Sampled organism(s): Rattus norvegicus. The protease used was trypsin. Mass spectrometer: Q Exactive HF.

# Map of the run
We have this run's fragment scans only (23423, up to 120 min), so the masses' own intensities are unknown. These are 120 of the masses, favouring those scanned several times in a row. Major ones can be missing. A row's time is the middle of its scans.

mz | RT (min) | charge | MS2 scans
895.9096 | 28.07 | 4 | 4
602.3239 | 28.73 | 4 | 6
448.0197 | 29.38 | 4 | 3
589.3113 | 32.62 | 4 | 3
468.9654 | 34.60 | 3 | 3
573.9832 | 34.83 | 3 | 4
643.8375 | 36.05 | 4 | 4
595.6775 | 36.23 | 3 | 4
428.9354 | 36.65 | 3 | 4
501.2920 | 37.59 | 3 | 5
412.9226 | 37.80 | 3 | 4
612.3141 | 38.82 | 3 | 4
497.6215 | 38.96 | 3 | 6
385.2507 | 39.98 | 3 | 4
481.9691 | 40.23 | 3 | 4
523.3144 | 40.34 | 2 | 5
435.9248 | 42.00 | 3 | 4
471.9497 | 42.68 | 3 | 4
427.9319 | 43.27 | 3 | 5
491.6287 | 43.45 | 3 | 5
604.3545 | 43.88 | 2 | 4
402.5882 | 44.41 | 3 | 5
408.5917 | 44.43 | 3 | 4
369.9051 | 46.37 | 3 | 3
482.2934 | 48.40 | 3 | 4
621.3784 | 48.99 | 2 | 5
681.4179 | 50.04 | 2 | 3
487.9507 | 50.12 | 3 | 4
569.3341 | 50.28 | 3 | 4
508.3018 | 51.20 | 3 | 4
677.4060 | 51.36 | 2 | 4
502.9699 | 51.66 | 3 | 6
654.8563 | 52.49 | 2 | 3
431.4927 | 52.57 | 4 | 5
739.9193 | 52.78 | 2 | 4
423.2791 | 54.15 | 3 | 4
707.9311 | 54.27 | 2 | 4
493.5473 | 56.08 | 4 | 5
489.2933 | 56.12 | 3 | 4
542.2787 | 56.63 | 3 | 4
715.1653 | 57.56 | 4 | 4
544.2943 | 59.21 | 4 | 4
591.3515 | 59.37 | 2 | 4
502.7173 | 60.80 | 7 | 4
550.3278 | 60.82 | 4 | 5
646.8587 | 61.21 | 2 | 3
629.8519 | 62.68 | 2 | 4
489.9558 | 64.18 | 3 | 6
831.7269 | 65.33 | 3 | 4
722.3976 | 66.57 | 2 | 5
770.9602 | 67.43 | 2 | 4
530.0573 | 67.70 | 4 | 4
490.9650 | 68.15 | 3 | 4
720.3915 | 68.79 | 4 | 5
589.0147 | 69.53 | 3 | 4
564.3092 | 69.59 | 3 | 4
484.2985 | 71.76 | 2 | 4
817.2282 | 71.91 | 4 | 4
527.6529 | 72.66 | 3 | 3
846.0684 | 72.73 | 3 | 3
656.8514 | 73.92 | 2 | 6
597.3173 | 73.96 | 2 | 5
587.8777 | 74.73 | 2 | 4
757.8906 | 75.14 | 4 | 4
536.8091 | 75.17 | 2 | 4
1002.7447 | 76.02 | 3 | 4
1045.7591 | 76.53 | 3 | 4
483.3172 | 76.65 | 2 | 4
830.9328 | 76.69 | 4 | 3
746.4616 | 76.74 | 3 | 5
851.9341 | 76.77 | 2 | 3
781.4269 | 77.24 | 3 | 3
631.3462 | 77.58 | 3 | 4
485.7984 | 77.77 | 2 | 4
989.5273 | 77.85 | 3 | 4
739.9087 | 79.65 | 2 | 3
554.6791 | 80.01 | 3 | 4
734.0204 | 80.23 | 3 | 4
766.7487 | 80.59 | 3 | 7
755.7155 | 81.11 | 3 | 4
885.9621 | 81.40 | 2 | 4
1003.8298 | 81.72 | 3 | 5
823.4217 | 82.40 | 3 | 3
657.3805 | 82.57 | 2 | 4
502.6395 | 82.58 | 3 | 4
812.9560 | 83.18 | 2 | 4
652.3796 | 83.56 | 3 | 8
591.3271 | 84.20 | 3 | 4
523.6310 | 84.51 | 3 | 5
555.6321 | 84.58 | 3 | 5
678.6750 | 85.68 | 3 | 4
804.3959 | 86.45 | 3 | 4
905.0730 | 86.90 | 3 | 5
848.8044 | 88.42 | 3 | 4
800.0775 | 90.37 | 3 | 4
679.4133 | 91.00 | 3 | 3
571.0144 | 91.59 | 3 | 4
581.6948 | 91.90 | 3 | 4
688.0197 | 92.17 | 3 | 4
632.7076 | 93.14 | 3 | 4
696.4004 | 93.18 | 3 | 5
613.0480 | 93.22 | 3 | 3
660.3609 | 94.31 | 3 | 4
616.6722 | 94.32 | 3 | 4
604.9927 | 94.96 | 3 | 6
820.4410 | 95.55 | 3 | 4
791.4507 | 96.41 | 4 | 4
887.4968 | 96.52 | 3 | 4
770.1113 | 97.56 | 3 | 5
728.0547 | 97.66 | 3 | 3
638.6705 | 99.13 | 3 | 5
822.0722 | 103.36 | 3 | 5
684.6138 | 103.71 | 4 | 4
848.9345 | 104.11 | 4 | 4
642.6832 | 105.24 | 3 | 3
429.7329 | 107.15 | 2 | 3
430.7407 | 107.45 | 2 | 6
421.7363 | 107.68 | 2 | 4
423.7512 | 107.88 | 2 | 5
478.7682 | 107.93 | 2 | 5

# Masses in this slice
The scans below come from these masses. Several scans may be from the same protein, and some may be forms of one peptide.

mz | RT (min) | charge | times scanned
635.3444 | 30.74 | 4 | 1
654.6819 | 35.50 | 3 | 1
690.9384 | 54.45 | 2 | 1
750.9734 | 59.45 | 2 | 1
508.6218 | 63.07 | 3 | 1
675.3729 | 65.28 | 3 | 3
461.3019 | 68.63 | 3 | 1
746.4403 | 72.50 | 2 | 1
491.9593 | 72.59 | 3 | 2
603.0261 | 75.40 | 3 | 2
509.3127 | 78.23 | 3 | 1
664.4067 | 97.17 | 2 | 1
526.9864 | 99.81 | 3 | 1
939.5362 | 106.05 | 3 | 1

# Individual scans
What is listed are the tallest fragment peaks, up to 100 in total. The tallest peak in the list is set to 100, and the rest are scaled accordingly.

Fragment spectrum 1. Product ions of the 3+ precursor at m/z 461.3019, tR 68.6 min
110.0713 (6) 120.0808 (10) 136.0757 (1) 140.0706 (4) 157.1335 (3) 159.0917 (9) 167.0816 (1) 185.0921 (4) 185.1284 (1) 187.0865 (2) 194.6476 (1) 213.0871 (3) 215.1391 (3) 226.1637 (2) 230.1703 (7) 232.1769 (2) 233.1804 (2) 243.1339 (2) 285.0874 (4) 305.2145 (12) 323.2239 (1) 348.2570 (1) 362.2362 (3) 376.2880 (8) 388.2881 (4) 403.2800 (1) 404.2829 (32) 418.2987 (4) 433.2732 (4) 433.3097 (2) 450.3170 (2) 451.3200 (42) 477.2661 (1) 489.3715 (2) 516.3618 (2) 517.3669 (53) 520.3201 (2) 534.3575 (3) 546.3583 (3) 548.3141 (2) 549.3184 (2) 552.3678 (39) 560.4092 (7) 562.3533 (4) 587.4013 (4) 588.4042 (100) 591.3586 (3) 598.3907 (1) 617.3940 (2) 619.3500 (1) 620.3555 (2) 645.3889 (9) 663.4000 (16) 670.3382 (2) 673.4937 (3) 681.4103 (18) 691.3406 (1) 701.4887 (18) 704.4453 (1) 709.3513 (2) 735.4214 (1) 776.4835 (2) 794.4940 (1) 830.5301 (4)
Top hit: (tmtpro)-VLAIETK(tmtpro)
ID confidence: 99%
Ions assigned:
ion	m/z
y1	451.3200
y1^2	226.1637
y2	552.3678
y3	681.4103
y4	794.4940
y5^2	433.2732
b1	404.2829
b2	517.3669
b3	588.4042
b4	701.4887
b5	830.5301
y1-H2O	433.3097
y2-H2O	534.3575
y3-H2O	663.4000
y4-H2O	776.4835
a1	376.2880
a2	489.3715
a3	560.4092
a4	673.4937
int(LA-CO)	157.1335
int(LA)	185.1284
int(IE-CO)	215.1391
int(IE)	243.1339
intact tag	305.2145

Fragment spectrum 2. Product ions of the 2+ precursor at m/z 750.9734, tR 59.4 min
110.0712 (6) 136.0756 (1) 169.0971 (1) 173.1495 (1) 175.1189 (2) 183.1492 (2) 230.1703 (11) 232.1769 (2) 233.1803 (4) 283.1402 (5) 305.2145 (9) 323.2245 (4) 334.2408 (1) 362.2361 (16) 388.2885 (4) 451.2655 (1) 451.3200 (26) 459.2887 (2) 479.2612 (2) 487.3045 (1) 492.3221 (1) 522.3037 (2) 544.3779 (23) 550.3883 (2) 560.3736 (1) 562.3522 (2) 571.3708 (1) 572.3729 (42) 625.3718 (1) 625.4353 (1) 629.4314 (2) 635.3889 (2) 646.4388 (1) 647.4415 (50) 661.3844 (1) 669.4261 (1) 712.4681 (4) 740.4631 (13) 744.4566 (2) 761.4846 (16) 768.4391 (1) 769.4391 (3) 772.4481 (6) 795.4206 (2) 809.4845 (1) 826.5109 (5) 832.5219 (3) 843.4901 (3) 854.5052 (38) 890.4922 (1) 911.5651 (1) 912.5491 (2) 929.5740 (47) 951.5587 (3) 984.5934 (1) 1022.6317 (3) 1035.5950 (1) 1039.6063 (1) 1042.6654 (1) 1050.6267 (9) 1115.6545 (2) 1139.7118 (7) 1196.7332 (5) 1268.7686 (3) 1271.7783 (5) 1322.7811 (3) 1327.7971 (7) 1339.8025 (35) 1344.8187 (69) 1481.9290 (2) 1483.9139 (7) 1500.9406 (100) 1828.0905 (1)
Top hit: (tmtpro)-GPLPANPVK(tmtpro)
ID confidence: 99%
Ions assigned:
ion	m/z
y1	451.3200
y2	550.3883
y3	647.4415
y4	761.4846
y5	832.5219
y6	929.5740
y7	1042.6654
y8	1139.7118
b1	362.2361
b2	459.2887
b3	572.3729
b4	669.4261
b5	740.4631
b6	854.5052
b7	951.5587
b8	1050.6267
y3-H2O	629.4314
y4-NH3	744.4566
y6-NH3	912.5491
a1	334.2408
a3	544.3779
a5	712.4681
a6	826.5109
a8	1022.6317
precursor	1500.9406
int(PA)	169.0971
int(PAN)	283.1402
int(PANPV)	479.2612
intact tag	305.2145

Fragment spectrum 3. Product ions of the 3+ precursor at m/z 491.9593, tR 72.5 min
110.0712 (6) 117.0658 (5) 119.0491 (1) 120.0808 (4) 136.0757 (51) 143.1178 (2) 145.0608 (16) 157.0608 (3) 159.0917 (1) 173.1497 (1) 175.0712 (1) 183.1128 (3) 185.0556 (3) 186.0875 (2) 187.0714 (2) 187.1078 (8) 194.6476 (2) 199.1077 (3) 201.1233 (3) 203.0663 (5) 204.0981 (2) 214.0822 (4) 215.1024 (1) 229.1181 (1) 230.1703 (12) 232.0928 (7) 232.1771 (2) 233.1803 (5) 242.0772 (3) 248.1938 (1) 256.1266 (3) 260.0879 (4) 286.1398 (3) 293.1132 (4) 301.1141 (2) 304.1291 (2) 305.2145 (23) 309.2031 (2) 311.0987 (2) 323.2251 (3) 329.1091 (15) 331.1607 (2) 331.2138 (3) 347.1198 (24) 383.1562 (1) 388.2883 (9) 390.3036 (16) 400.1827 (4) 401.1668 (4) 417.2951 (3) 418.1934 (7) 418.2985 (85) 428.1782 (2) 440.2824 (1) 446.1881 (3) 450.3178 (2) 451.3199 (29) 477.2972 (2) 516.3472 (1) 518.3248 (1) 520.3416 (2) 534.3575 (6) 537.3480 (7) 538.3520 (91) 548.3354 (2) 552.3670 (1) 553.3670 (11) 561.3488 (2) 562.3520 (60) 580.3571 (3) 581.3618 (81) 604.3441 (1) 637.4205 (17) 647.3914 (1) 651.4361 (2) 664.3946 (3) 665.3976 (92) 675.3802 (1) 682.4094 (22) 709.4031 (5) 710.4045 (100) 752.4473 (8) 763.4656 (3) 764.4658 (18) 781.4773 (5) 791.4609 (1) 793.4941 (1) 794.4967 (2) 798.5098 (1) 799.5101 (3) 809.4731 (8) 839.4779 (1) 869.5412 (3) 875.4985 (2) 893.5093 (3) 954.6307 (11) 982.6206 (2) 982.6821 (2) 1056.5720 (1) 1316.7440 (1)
Top hit: (tmtpro)-LYEVMT(-h2o)K(tmtpro)
ID confidence: 90%
Ions assigned:
ion	m/z
y1	451.3199
y2	534.3575
y3	665.3976
y4	764.4658
y5	893.5093
y6	1056.5720
b1	418.2985
b2	581.3618
b3	710.4045
b4	809.4731
y2-H2O	516.3472
y3-H2O	647.3914
y5-H2O	875.4985
b4-H2O	791.4609
a1	390.3036
a2	553.3670
a3	682.4094
a4	781.4773
int(EV-CO)	201.1233
int(EV)	229.1181
int(YE)	293.1132
immonium Y	136.0757
intact tag	305.2145

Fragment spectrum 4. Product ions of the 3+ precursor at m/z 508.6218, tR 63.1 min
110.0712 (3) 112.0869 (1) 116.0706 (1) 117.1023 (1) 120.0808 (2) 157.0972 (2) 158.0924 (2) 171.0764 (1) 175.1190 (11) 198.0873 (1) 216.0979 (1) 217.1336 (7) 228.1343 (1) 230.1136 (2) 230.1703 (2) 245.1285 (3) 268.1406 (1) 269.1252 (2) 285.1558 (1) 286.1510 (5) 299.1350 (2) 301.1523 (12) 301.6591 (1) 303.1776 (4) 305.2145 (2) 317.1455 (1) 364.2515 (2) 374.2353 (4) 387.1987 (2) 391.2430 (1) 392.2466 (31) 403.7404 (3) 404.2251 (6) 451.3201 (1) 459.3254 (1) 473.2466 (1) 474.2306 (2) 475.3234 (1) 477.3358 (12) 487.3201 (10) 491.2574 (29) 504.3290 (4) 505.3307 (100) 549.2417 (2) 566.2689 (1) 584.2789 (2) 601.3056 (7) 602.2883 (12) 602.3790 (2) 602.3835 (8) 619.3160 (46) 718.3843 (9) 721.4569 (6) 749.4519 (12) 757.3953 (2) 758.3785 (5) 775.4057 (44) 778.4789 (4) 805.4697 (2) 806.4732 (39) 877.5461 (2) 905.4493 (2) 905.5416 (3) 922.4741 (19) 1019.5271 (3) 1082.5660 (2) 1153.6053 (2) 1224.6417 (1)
Top hit: (tmtpro)-SLPFGVQSTQR
ID confidence: 99%
Ions assigned:
ion	m/z
y1	175.1190
y2	303.1776
y3	404.2251
y4	491.2574
y5	619.3160
y6	718.3843
y7	775.4057
y8	922.4741
y9	1019.5271
b1	392.2466
b2	505.3307
b3	602.3835
b4	749.4519
b5	806.4732
b6	905.5416
y1-NH3	158.0924
y2-NH3	286.1510
y3-NH3	387.1987
y4-H2O	473.2466
y4-NH3	474.2306
y5-H2O	601.3056
y5-NH3	602.2883
y7-H2O	757.3953
y7-NH3	758.3785
y8-NH3	905.4493
b2-H2O	487.3201
a1	364.2515
a2	477.3358
a4	721.4569
a5	778.4789
a6	877.5461
int(GV)	157.0972
int(QS-H2O)	198.0873
int(QS)	216.0979
int(PF-CO)	217.1336
int(VQ)	228.1343
int(TQ)	230.1136
int(PF)	245.1285
int(GVQ)	285.1558
int(QST-H2O)	299.1350
int(QST)	317.1455
immonium R-NH3	112.0869
immonium F	120.0808
intact tag	305.2145

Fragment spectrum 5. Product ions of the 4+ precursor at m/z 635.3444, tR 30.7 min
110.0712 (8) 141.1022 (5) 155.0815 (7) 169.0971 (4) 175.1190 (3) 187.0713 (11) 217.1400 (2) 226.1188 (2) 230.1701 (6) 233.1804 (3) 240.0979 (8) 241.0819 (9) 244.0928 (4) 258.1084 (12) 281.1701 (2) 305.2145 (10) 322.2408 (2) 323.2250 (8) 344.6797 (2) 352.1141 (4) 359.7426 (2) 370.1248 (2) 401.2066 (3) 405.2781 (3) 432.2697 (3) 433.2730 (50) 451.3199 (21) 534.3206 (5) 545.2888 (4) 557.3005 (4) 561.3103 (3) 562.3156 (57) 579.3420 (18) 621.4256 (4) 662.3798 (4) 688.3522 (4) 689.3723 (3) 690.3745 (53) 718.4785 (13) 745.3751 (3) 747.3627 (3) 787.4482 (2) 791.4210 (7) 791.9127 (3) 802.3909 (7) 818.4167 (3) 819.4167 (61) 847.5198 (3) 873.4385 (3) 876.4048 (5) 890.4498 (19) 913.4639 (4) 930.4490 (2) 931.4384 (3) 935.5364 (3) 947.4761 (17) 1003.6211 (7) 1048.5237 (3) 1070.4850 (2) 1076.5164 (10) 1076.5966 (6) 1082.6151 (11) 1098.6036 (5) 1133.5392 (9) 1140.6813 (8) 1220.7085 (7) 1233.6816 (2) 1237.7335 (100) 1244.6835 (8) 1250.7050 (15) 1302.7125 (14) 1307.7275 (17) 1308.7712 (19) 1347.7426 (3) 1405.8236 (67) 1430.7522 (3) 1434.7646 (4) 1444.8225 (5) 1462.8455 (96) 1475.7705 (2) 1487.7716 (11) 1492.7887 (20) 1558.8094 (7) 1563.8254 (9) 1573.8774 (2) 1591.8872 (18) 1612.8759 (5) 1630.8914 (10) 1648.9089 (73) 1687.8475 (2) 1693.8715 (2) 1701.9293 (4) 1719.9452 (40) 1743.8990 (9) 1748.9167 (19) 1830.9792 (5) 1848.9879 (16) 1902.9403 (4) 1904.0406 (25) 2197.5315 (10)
Top hit: (tmtpro)-QEQEAGEGPAPHREPAVK(tmtpro)
ID confidence: 99%
Ions assigned:
ion	m/z
y1	451.3199
y3	621.4256
y4	718.4785
y4^2	359.7426
y5	847.5198
y6	1003.6211
y7	1140.6813
y8	1237.7335
y9	1308.7712
y10	1405.8236
y11	1462.8455
y12	1591.8872
y13	1648.9089
y14	1719.9452
y15	1848.9879
b1	433.2730
b2	562.3156
b3	690.3745
b4	819.4167
b5	890.4498
b6	947.4761
b7	1076.5164
b8	1133.5392
y8-NH3	1220.7085
y11-H2O	1444.8225
y12-H2O	1573.8774
y12-H2O^2	787.4482
y13-H2O	1630.8914
y14-H2O	1701.9293
y15-H2O	1830.9792
b2-NH3	545.2888
b4-NH3	802.3909
b6-NH3	930.4490
a1	405.2781
a2	534.3206
a3	662.3798
a4	791.4210
a7	1048.5237
int(PA-CO)	141.1022
int(GP)	155.0815
int(PA)	169.0971
int(GE)	187.0713
int(GPA)	226.1188
int(EQ-H2O)	240.0979
int(GEG)	244.0928
int(EQ)	258.1084
int(PAPHRE)	688.3522
immonium H	110.0712
intact tag	305.2145

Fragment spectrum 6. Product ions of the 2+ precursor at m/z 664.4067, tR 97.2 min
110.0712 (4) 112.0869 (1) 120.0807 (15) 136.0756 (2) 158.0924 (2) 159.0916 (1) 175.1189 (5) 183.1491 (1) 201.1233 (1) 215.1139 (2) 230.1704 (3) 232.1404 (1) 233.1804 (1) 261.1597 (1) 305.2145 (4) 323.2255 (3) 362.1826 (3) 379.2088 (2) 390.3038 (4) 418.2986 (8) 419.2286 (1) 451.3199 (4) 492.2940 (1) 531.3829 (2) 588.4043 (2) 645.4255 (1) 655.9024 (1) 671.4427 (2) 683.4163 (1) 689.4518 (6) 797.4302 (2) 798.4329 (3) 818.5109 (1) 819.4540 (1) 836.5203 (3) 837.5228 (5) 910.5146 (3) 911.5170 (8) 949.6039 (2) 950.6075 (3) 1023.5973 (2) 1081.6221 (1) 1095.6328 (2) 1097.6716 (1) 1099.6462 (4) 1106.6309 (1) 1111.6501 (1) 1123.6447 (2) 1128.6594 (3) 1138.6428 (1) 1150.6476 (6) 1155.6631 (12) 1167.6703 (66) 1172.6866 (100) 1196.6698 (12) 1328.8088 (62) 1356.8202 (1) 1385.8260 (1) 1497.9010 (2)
Top hit: (tmtpro)-ILGTFLFGR
ID confidence: 99%
Ions assigned:
ion	m/z
y1	175.1189
y2	232.1404
y3	379.2088
y4	492.2940
y7	797.4302
y8	910.5146
b1	418.2986
b2	531.3829
b3	588.4043
b4	689.4518
b5	836.5203
b6	949.6039
y1-NH3	158.0924
y2-NH3	215.1139
y3-NH3	362.1826
b4-H2O	671.4427
b5-H2O	818.5109
a1	390.3038
immonium R-NH3	112.0869
immonium F	120.0807
intact tag	305.2145

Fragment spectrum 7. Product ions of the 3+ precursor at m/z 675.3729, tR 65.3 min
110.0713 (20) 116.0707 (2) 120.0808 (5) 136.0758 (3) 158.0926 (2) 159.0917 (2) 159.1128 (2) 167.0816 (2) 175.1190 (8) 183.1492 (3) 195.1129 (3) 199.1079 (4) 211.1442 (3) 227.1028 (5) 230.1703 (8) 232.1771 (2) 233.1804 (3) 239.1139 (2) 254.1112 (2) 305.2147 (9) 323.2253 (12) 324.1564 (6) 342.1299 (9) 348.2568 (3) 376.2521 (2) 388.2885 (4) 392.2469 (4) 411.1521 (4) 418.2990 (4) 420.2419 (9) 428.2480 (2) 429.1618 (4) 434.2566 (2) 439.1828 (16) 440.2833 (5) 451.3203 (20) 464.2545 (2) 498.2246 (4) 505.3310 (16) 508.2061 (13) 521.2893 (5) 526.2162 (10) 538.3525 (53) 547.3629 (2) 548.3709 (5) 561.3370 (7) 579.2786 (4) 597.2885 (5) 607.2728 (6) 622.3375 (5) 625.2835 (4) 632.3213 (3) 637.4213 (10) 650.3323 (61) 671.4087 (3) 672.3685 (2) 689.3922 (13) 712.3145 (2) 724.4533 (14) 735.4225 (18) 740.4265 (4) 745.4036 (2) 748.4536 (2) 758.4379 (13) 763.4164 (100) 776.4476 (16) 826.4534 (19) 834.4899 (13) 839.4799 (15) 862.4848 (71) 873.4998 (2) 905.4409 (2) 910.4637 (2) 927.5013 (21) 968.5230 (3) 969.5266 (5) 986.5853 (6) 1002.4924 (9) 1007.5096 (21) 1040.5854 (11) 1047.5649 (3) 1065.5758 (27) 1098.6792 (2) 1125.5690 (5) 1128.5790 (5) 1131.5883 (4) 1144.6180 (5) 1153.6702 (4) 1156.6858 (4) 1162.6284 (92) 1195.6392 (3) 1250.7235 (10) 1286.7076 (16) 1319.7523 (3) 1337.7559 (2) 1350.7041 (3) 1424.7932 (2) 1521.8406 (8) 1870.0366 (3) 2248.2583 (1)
Top hit: (tmtpro)-DTELVPPEDSVSK(tmtpro)
ID confidence: 99%
Ions assigned:
ion	m/z
y1	451.3203
y2	538.3525
y3	637.4213
y4	724.4533
y5	839.4799
y6	968.5230
y7	1065.5758
y8	1162.6284
b1	420.2419
b2	521.2893
b3	650.3323
b4	763.4164
b5	862.4848
y7-H2O	1047.5649
y8-H2O	1144.6180
b3-H2O	632.3213
b4-H2O	745.4036
a1	392.2469
a3	622.3375
a4	735.4225
a5	834.4899
int(PP)	195.1129
int(PE-CO)	199.1079
int(PE)	227.1028
int(PPE)	324.1564
int(PED)	342.1299
int(PEDS)	429.1618
int(PPED)	439.1828
int(PPEDS)	526.2162
int(PPEDSV)	625.2835
intact tag	305.2147

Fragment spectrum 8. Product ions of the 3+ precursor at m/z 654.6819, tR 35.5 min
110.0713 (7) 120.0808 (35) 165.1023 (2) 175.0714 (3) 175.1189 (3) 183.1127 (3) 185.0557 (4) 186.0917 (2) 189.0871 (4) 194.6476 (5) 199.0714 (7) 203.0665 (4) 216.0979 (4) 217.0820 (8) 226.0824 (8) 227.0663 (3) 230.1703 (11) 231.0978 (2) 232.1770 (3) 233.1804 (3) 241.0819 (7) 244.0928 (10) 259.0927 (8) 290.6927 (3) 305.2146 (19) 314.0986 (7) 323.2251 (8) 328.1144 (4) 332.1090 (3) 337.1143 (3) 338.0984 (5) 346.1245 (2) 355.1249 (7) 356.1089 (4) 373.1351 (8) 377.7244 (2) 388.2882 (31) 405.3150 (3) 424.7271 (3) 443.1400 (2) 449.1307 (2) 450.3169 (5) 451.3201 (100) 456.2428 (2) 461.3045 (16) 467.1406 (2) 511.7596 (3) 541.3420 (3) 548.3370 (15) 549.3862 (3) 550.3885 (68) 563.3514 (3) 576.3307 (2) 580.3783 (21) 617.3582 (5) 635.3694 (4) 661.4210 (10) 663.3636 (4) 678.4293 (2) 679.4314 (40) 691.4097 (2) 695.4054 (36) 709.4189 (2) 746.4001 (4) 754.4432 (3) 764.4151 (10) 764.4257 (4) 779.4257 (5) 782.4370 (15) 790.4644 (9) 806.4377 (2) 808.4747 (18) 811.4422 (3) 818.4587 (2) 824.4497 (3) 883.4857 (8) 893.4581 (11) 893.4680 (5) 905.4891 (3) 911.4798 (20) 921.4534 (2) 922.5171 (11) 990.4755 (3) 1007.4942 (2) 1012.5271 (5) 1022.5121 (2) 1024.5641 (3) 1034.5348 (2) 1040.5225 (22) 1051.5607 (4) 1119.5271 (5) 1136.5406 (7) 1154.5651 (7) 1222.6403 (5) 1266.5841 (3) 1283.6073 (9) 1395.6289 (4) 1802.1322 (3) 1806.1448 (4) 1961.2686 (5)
Top hit: FK(tmtpro)DSEENEEVK(tmtpro)
ID confidence: 99%
Ions assigned:
ion	m/z
y1	451.3201
y2	550.3885
y3	679.4314
y4	808.4747
y5	922.5171
y6	1051.5607
b2	580.3783
b2^2	290.6927
b3	695.4054
b4	782.4370
b5	911.4798
b5^2	456.2428
b6	1040.5225
b7	1154.5651
b8	1283.6073
y3-H2O	661.4210
y4-H2O	790.4644
y5-NH3	905.4891
y6-NH3	1034.5348
b2-NH3	563.3514
b4-H2O	764.4257
b5-H2O	893.4680
b6-H2O	1022.5121
b6-H2O^2	511.7596
b8-NH3	1266.5841
b9-NH3	1395.6289
a4	754.4432
a5	883.4857
a6	1012.5271
int(DS-CO)	175.0714
int(DS-H2O)	185.0557
int(SE-CO)	189.0871
int(SE-H2O)	199.0714
int(DS)	203.0665
int(EN-CO)	216.0979
int(SE)	217.0820
int(EN-H2O)	226.0824
int(EE-CO)	231.0978
int(EE-H2O)	241.0819
int(EN)	244.0928
int(EE)	259.0927
int(DSE-H2O)	314.0986
int(SEE-H2O)	328.1144
int(DSE)	332.1090
int(SEE)	346.1245
int(EEN-H2O)	355.1249
int(EEN)	373.1351
int(K(tmtpro)D)	548.3370
int(K(tmtpro)DS-H2O)	617.3582
int(K(tmtpro)DS)	635.3694
int(K(tmtpro)DSE)	764.4151
immonium F	120.0808
intact tag	305.2146

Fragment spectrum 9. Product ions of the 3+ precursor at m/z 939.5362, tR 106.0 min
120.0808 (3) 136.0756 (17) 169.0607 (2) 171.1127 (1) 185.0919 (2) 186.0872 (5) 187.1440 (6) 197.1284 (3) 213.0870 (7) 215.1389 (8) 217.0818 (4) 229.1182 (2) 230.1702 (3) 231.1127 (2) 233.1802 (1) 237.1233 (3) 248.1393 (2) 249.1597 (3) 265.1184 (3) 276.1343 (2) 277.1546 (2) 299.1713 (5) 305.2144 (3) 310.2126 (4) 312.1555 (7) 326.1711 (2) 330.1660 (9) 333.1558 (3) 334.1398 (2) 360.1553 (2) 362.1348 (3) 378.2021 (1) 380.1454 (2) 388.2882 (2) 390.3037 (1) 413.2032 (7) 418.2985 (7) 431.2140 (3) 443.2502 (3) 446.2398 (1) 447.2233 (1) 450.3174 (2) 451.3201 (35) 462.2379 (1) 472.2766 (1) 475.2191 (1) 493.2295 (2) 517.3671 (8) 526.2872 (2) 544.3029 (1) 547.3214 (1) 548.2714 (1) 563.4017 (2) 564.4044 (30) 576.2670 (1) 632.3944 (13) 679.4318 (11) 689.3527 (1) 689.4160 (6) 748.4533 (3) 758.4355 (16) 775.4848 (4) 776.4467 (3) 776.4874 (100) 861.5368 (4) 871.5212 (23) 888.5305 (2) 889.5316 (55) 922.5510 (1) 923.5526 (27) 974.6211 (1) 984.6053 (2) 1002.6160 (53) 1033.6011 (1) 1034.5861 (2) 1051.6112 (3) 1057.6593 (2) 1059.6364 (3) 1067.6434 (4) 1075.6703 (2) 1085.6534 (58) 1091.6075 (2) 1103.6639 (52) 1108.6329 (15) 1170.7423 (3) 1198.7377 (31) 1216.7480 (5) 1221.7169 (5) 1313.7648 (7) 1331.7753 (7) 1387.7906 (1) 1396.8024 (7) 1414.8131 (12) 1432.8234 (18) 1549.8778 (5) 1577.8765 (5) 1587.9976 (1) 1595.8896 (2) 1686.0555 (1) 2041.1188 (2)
Top hit: (tmtpro)-LVDGSLLTLDTYLGQFPDIK(tmtpro)
ID confidence: 99%
Ions assigned:
ion	m/z
y1	451.3201
y2	564.4044
y3	679.4318
y4	776.4874
y5	923.5526
y6	1051.6112
y7	1108.6329
y8	1221.7169
b1	418.2985
b2	517.3671
b3	632.3944
b4	689.4160
b5	776.4467
b6	889.5316
b7	1002.6160
b8	1103.6639
b9	1216.7480
b10	1331.7753
b11	1432.8234
b12	1595.8896
b16	2041.1188
y6-H2O	1033.6011
y6-NH3	1034.5861
y7-NH3	1091.6075
b5-H2O	758.4355
b6-H2O	871.5212
b7-H2O	984.6053
b8-H2O	1085.6534
b9-H2O	1198.7377
b10-H2O	1313.7648
b11-H2O	1414.8131
b12-H2O	1577.8765
a1	390.3037
a5	748.4533
a6	861.5368
a7	974.6211
a8	1075.6703
int(LG)	171.1127
int(PD-CO)	185.0919
int(GQ)	186.0872
int(LT-CO)	187.1440
int(LT-H2O)	197.1284
int(PD)	213.0870
int(LT)	215.1389
int(DT)	217.0818
int(LD)	229.1182
int(TY-CO)	237.1233
int(QF-CO)	248.1393
int(YL-CO)	249.1597
int(TY)	265.1184
int(QF)	276.1343
int(YL)	277.1546
int(LGQ)	299.1713
int(TLD-H2O)	312.1555
int(PDI)	326.1711
int(TLD)	330.1660
int(GQF)	333.1558
int(FPD)	360.1553
int(DTY-H2O)	362.1348
int(TYL)	378.2021
int(DTY)	380.1454
int(TLDT)	431.2140
int(LTLD)	443.2502
int(LGQF)	446.2398
int(YLGQ)	462.2379
int(LDTY)	493.2295
immonium F	120.0808
immonium Y	136.0756
intact tag	305.2144

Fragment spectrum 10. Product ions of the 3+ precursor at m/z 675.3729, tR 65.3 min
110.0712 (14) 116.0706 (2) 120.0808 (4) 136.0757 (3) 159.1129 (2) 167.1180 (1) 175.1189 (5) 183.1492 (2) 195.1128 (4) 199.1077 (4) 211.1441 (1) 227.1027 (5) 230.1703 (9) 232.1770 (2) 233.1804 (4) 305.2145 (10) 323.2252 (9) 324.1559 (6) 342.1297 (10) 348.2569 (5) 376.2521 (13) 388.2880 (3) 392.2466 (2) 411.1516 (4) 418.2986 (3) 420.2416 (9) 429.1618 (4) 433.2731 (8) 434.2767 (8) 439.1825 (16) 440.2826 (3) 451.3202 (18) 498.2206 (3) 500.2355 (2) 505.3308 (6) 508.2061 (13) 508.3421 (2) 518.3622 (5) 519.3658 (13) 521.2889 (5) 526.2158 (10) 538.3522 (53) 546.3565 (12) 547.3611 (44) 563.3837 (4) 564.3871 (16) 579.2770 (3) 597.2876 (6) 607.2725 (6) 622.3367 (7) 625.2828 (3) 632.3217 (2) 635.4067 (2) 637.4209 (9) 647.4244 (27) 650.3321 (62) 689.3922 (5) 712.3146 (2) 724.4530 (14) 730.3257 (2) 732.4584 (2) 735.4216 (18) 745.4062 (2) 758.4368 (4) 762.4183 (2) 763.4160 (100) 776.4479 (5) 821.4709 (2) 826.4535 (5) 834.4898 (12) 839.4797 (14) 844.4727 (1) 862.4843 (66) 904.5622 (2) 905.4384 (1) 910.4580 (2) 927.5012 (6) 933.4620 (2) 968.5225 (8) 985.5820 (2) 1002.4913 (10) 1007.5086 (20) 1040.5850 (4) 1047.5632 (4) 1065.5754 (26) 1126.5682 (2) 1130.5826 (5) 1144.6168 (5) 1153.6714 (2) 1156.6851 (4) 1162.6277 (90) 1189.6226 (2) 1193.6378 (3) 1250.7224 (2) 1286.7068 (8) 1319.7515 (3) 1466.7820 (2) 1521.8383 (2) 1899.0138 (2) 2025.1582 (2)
Same precursor as scan 7 and at about the same time. The peaks in common include scan 7's y1, y2, y3, y4, y5, y6, y7 and y8.
Top hit: (tmtpro)-DTELVPPEDSVSK(tmtpro)
ID confidence: 99%
Ions assigned:
ion	m/z
y1	451.3202
y2	538.3522
y3	637.4209
y4	724.4530
y5	839.4797
y6	968.5225
y7	1065.5754
y8	1162.6277
b1	420.2416
b2	521.2889
b3	650.3321
b4	763.4160
b5	862.4843
y5-H2O	821.4709
y7-H2O	1047.5632
y8-H2O	1144.6168
b3-H2O	632.3217
b4-H2O	745.4062
b5-H2O	844.4727
a1	392.2466
a3	622.3367
a4	735.4216
a5	834.4898
int(PP-CO)	167.1180
int(PP)	195.1128
int(PE-CO)	199.1077
int(PE)	227.1027
int(PPE)	324.1559
int(PED)	342.1297
int(PEDS)	429.1618
int(PPED)	439.1825
int(PPEDS)	526.2158
int(PPEDSV)	625.2828
intact tag	305.2145

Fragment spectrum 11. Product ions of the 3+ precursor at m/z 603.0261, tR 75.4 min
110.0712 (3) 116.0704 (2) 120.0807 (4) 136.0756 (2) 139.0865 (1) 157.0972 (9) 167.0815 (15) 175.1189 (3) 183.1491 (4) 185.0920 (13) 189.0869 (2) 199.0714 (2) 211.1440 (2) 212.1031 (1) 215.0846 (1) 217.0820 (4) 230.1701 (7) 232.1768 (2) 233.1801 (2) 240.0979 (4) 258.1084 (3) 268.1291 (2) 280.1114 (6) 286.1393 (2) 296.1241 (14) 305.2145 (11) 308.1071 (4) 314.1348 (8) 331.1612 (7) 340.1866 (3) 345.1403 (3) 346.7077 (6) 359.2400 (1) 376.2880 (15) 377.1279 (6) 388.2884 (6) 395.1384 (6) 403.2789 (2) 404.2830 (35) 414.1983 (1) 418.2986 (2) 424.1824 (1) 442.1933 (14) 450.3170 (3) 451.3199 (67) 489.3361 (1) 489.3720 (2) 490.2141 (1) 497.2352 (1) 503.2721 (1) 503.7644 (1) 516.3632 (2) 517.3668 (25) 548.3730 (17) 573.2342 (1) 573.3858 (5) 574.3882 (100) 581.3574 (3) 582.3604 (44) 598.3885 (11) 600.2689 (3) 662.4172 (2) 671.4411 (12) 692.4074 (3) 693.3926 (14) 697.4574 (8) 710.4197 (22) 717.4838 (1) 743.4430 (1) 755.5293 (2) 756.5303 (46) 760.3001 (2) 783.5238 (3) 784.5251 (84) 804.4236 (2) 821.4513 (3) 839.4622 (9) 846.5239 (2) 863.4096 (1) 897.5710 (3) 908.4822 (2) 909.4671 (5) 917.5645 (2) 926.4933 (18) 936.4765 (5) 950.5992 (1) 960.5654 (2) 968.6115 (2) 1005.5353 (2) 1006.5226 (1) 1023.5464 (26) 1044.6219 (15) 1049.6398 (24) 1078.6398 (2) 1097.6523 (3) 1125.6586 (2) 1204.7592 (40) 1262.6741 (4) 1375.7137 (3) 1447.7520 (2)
Top hit: (tmtpro)-VLGPLPSEQMK(tmtpro)
ID confidence: 99%
Ions assigned:
ion	m/z
y1	451.3199
y2	582.3604
y3	710.4197
y4	839.4622
y5	926.4933
y6	1023.5464
b1	404.2830
b2	517.3668
b3	574.3882
b4	671.4411
b5	784.5251
b7	968.6115
b8	1097.6523
y3-H2O	692.4074
y3-NH3	693.3926
y4-H2O	821.4513
y5-H2O	908.4822
y5-NH3	909.4671
y6-H2O	1005.5353
y6-NH3	1006.5226
y6-H2O^2	503.2721
y6-NH3^2	503.7644
b7-H2O	950.5992
a1	376.2880
a2	489.3720
a5	756.5303
int(PS-CO)	157.0972
int(PS-H2O)	167.0815
int(PL-CO)	183.1491
int(PS)	185.0920
int(SE-CO)	189.0869
int(SE-H2O)	199.0714
int(PL)	211.1440
int(SE)	217.0820
int(EQ-H2O)	240.0979
int(EQ)	258.1084
int(PSE-H2O)	296.1241
int(PSE)	314.1348
int(SEQ)	345.1403
int(PSEQ)	442.1933
int(PSEQM)	573.2342
intact tag	305.2145

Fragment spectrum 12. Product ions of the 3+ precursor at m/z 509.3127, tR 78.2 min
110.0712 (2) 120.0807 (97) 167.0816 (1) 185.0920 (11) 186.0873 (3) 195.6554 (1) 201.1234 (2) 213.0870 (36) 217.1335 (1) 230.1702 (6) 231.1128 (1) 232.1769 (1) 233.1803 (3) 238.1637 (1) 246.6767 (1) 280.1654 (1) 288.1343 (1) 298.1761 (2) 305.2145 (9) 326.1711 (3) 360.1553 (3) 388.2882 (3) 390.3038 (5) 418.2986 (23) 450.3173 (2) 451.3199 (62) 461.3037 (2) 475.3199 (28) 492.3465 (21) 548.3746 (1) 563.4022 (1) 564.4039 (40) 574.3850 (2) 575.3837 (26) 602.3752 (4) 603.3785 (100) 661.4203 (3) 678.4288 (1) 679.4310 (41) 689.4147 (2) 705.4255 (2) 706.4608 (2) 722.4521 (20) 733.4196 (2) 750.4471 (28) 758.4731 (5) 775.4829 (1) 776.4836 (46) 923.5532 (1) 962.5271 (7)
Relative to scan 9, this peptide measures about 1290.67 Da lighter. Shared peaks include that scan's b1, y1, y2, y3, y4 and y5. Moved by the same mass: that scan's b16 to 750.4471 (b4 here).
Top hit: (tmtpro)-LGQFPDIK(tmtpro)
ID confidence: 99%
Ions assigned:
ion	m/z
y1	451.3199
y2	564.4039
y3	679.4310
y4	776.4836
y5	923.5532
b1	418.2986
b2	475.3199
b3	603.3785
b4	750.4471
b6	962.5271
y3-H2O	661.4203
y4-H2O	758.4731
b4-NH3	733.4196
a1	390.3038
a3	575.3837
a4	722.4521
int(PD-CO)	185.0920
int(GQ)	186.0873
int(PD)	213.0870
int(PDI)	326.1711
int(FPD)	360.1553
immonium F	120.0807
intact tag	305.2145

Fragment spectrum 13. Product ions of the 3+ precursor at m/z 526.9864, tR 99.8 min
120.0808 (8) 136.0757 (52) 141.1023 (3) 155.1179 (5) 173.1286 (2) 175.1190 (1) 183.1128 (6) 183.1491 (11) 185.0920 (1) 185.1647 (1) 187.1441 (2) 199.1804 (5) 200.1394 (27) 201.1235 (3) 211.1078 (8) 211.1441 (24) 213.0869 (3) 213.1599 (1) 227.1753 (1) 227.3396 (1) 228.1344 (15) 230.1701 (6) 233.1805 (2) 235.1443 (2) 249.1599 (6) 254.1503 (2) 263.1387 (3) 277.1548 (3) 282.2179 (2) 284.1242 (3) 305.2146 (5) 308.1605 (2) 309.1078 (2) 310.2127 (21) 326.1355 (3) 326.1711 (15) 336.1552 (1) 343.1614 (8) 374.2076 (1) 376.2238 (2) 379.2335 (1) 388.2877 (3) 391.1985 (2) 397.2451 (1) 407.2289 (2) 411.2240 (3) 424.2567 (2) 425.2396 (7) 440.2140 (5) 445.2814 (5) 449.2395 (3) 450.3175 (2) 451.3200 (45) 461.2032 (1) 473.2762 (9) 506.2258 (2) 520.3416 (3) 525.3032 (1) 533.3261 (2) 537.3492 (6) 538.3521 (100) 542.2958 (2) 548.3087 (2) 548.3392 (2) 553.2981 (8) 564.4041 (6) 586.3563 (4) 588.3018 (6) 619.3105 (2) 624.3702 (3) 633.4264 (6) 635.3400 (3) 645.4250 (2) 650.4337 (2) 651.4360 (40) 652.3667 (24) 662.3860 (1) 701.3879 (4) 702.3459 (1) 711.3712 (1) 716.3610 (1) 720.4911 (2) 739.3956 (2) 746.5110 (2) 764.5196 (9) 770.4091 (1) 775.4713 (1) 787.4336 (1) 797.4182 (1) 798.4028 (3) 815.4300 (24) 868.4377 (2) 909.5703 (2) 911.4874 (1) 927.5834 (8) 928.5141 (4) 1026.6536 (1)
Top hit: NLDPLVYLLSK(tmtpro)
ID confidence: 99%
Ions assigned:
ion	m/z
y1	451.3200
y2	538.3521
y3	651.4360
y4	764.5196
y5	927.5834
y6	1026.6536
b2	228.1344
b3	343.1614
b4	440.2140
b5	553.2981
b6	652.3667
b7	815.4300
b8	928.5141
y2-H2O	520.3416
y3-H2O	633.4264
y4-H2O	746.5110
y5-H2O	909.5703
b2-NH3	211.1078
b3-NH3	326.1355
b6-NH3	635.3400
b7-H2O	797.4182
b7-NH3	798.4028
b8-NH3	911.4874
a2	200.1394
a5	525.3032
a6	624.3702
a7	787.4336
int(LS-CO)	173.1286
int(LS-H2O)	183.1128
int(PL-CO)	183.1491
int(DP-CO)	185.0920
int(LV-CO)	185.1647
int(LL-CO)	199.1804
int(LS)	201.1235
int(PL)	211.1441
int(DP)	213.0869
int(LV)	213.1599
int(LL)	227.1753
int(VY-CO)	235.1443
int(YL-CO)	249.1599
int(VY)	263.1387
int(YL)	277.1548
int(PLV)	310.2127
int(LDP)	326.1711
int(LVY)	376.2238
int(DPLV)	425.2396
int(PLVY)	473.2762
int(PLVYL)	586.3563
immonium Y	136.0757
intact tag	305.2146

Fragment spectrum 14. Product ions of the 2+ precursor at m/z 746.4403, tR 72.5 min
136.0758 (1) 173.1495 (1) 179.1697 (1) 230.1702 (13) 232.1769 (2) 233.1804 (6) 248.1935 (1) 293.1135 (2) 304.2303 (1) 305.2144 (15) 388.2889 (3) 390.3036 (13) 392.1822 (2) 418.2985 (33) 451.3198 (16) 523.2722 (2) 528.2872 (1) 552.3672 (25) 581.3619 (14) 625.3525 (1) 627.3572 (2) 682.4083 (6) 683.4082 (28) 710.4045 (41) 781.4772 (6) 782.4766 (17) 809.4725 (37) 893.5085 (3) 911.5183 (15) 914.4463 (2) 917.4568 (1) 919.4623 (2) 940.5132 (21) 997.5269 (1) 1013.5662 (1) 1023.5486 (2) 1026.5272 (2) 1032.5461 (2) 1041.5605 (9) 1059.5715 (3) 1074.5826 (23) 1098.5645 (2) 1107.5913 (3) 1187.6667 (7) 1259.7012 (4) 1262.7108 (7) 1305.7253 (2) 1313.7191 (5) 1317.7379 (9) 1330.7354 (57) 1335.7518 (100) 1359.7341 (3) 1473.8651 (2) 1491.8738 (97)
Against scan 3, the neutral mass is about 18.01 Da heavier. The peaks in common include that scan's b1, b2, b3, b4 and y1. Moved by the same mass: that scan's y2 to 552.3672, y3 to 683.4082, y4 to 782.4766, y5 to 911.5183, y6 to 1074.5826.
Top hit: (tmtpro)-LYEVMTK(tmtpro)
ID confidence: 99%
Ions assigned:
ion	m/z
y1	451.3198
y2	552.3672
y3	683.4082
y4	782.4766
y5	911.5183
y6	1074.5826
b1	418.2985
b2	581.3619
b3	710.4045
b4	809.4725
b5	940.5132
b6	1041.5605
y5-H2O	893.5085
b6-H2O	1023.5486
a1	390.3036
a3	682.4083
a4	781.4772
a6	1013.5662
precursor	1491.8738
int(YE)	293.1135
int(YEV)	392.1822
immonium Y	136.0758
intact tag	305.2144

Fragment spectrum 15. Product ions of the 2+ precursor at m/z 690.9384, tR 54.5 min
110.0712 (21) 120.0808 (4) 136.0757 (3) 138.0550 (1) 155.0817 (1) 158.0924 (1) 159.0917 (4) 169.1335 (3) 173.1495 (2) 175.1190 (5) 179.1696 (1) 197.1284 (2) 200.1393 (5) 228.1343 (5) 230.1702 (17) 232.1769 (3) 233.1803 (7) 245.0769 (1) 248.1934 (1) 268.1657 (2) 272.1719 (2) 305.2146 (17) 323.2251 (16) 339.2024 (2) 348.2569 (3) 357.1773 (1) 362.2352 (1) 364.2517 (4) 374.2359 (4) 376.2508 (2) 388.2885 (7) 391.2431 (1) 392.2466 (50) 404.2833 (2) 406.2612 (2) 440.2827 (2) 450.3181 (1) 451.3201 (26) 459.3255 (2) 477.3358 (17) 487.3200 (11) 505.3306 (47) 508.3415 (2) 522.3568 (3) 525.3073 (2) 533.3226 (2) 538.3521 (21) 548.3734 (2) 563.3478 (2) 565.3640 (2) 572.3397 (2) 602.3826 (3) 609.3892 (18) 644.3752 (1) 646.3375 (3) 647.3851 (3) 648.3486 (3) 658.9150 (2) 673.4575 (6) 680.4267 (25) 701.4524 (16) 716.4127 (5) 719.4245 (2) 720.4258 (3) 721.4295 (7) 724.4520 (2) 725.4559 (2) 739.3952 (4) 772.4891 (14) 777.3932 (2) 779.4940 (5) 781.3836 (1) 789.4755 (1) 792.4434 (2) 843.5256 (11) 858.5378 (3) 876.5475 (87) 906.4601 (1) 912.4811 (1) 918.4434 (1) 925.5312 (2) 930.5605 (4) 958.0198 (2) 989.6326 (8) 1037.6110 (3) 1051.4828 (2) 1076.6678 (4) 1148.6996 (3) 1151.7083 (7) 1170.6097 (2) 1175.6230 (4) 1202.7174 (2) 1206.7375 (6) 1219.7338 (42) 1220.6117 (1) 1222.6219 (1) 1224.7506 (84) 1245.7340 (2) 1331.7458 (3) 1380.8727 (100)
Top hit: (tmtpro)-SIPVAASK(tmtpro)
ID confidence: 99%
Ions assigned:
ion	m/z
y1	451.3201
y2	538.3521
y3	609.3892
y4	680.4267
y5	779.4940
y6	876.5475
y7	989.6326
b1	392.2466
b2	505.3306
b3	602.3826
b4	701.4524
b5	772.4891
b6	843.5256
b7	930.5605
y6-H2O	858.5378
b2-H2O	487.3200
a1	364.2517
a2	477.3358
a4	673.4575
precursor	1380.8727
int(PV-CO)	169.1335
int(PV)	197.1284
int(PVA)	268.1657
int(PVAA)	339.2024
intact tag	305.2146

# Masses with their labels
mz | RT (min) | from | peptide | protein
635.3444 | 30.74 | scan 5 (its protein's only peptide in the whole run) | (tmtpro)-QEQEAGEGPAPHREPAVK(tmtpro) | Fbxo31 (rests on one peptide)
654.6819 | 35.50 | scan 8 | FK(tmtpro)DSEENEEVK(tmtpro) | Cdkl5
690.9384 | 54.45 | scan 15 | (tmtpro)-SIPVAASK(tmtpro) | Tubgcp2
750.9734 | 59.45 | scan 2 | (tmtpro)-GPLPANPVK(tmtpro) | Dpp7
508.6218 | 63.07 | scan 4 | (tmtpro)-SLPFGVQSTQR | Dpp7
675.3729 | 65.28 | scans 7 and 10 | (tmtpro)-DTELVPPEDSVSK(tmtpro) | Ankib1
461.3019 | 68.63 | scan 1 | (tmtpro)-VLAIETK(tmtpro) | Tubgcp2
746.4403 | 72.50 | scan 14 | (tmtpro)-LYEVMTK(tmtpro) | Amph
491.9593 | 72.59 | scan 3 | (tmtpro)-LYEVMT(-h2o)K(tmtpro) | Amph
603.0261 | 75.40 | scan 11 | (tmtpro)-VLGPLPSEQMK(tmtpro) | Cdkl5
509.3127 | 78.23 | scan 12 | (tmtpro)-LGQFPDIK(tmtpro) | Amph (or a close relative)
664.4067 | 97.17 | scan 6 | (tmtpro)-ILGTFLFGR | Ankib1
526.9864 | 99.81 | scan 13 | NLDPLVYLLSK(tmtpro) | Tubgcp2
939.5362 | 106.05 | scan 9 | (tmtpro)-LVDGSLLTLDTYLGQFPDIK(tmtpro) | Amph

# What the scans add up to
- Scans 1, 13 and 15: 3 peptides of Gamma-tubulin complex component (Tubgcp2, A6HXD6). These scans cover residues 77-87, 121-128 and 589-595 of its 905 residues.
- Scans 2 and 4: 2 peptides of Dipeptidyl peptidase 2 (Dpp7, Q9EPB1). These scans cover residues 123-133 and 292-300 of its 500 residues.
- Scans 3, 9, 12 and 14: 3 peptides of Amphiphysin (Amph, O08838). These scans cover residues 113-132 and 227-233 of its 683 residues. 1 of the peptides could also come from a close relative.
- Scans 6, 7 and 10: 2 peptides of Ankyrin repeat and IBR domain-containing protein 1 (Ankib1, D4A731). These scans cover residues 61-69 and 1015-1027 of its 1091 residues.
- Scans 8 and 11: 2 peptides of Cyclin-dependent kinase-like 5 (Cdkl5, A0ABK0LP10). These scans cover residues 44-54 and 226-236 of its 1001 residues.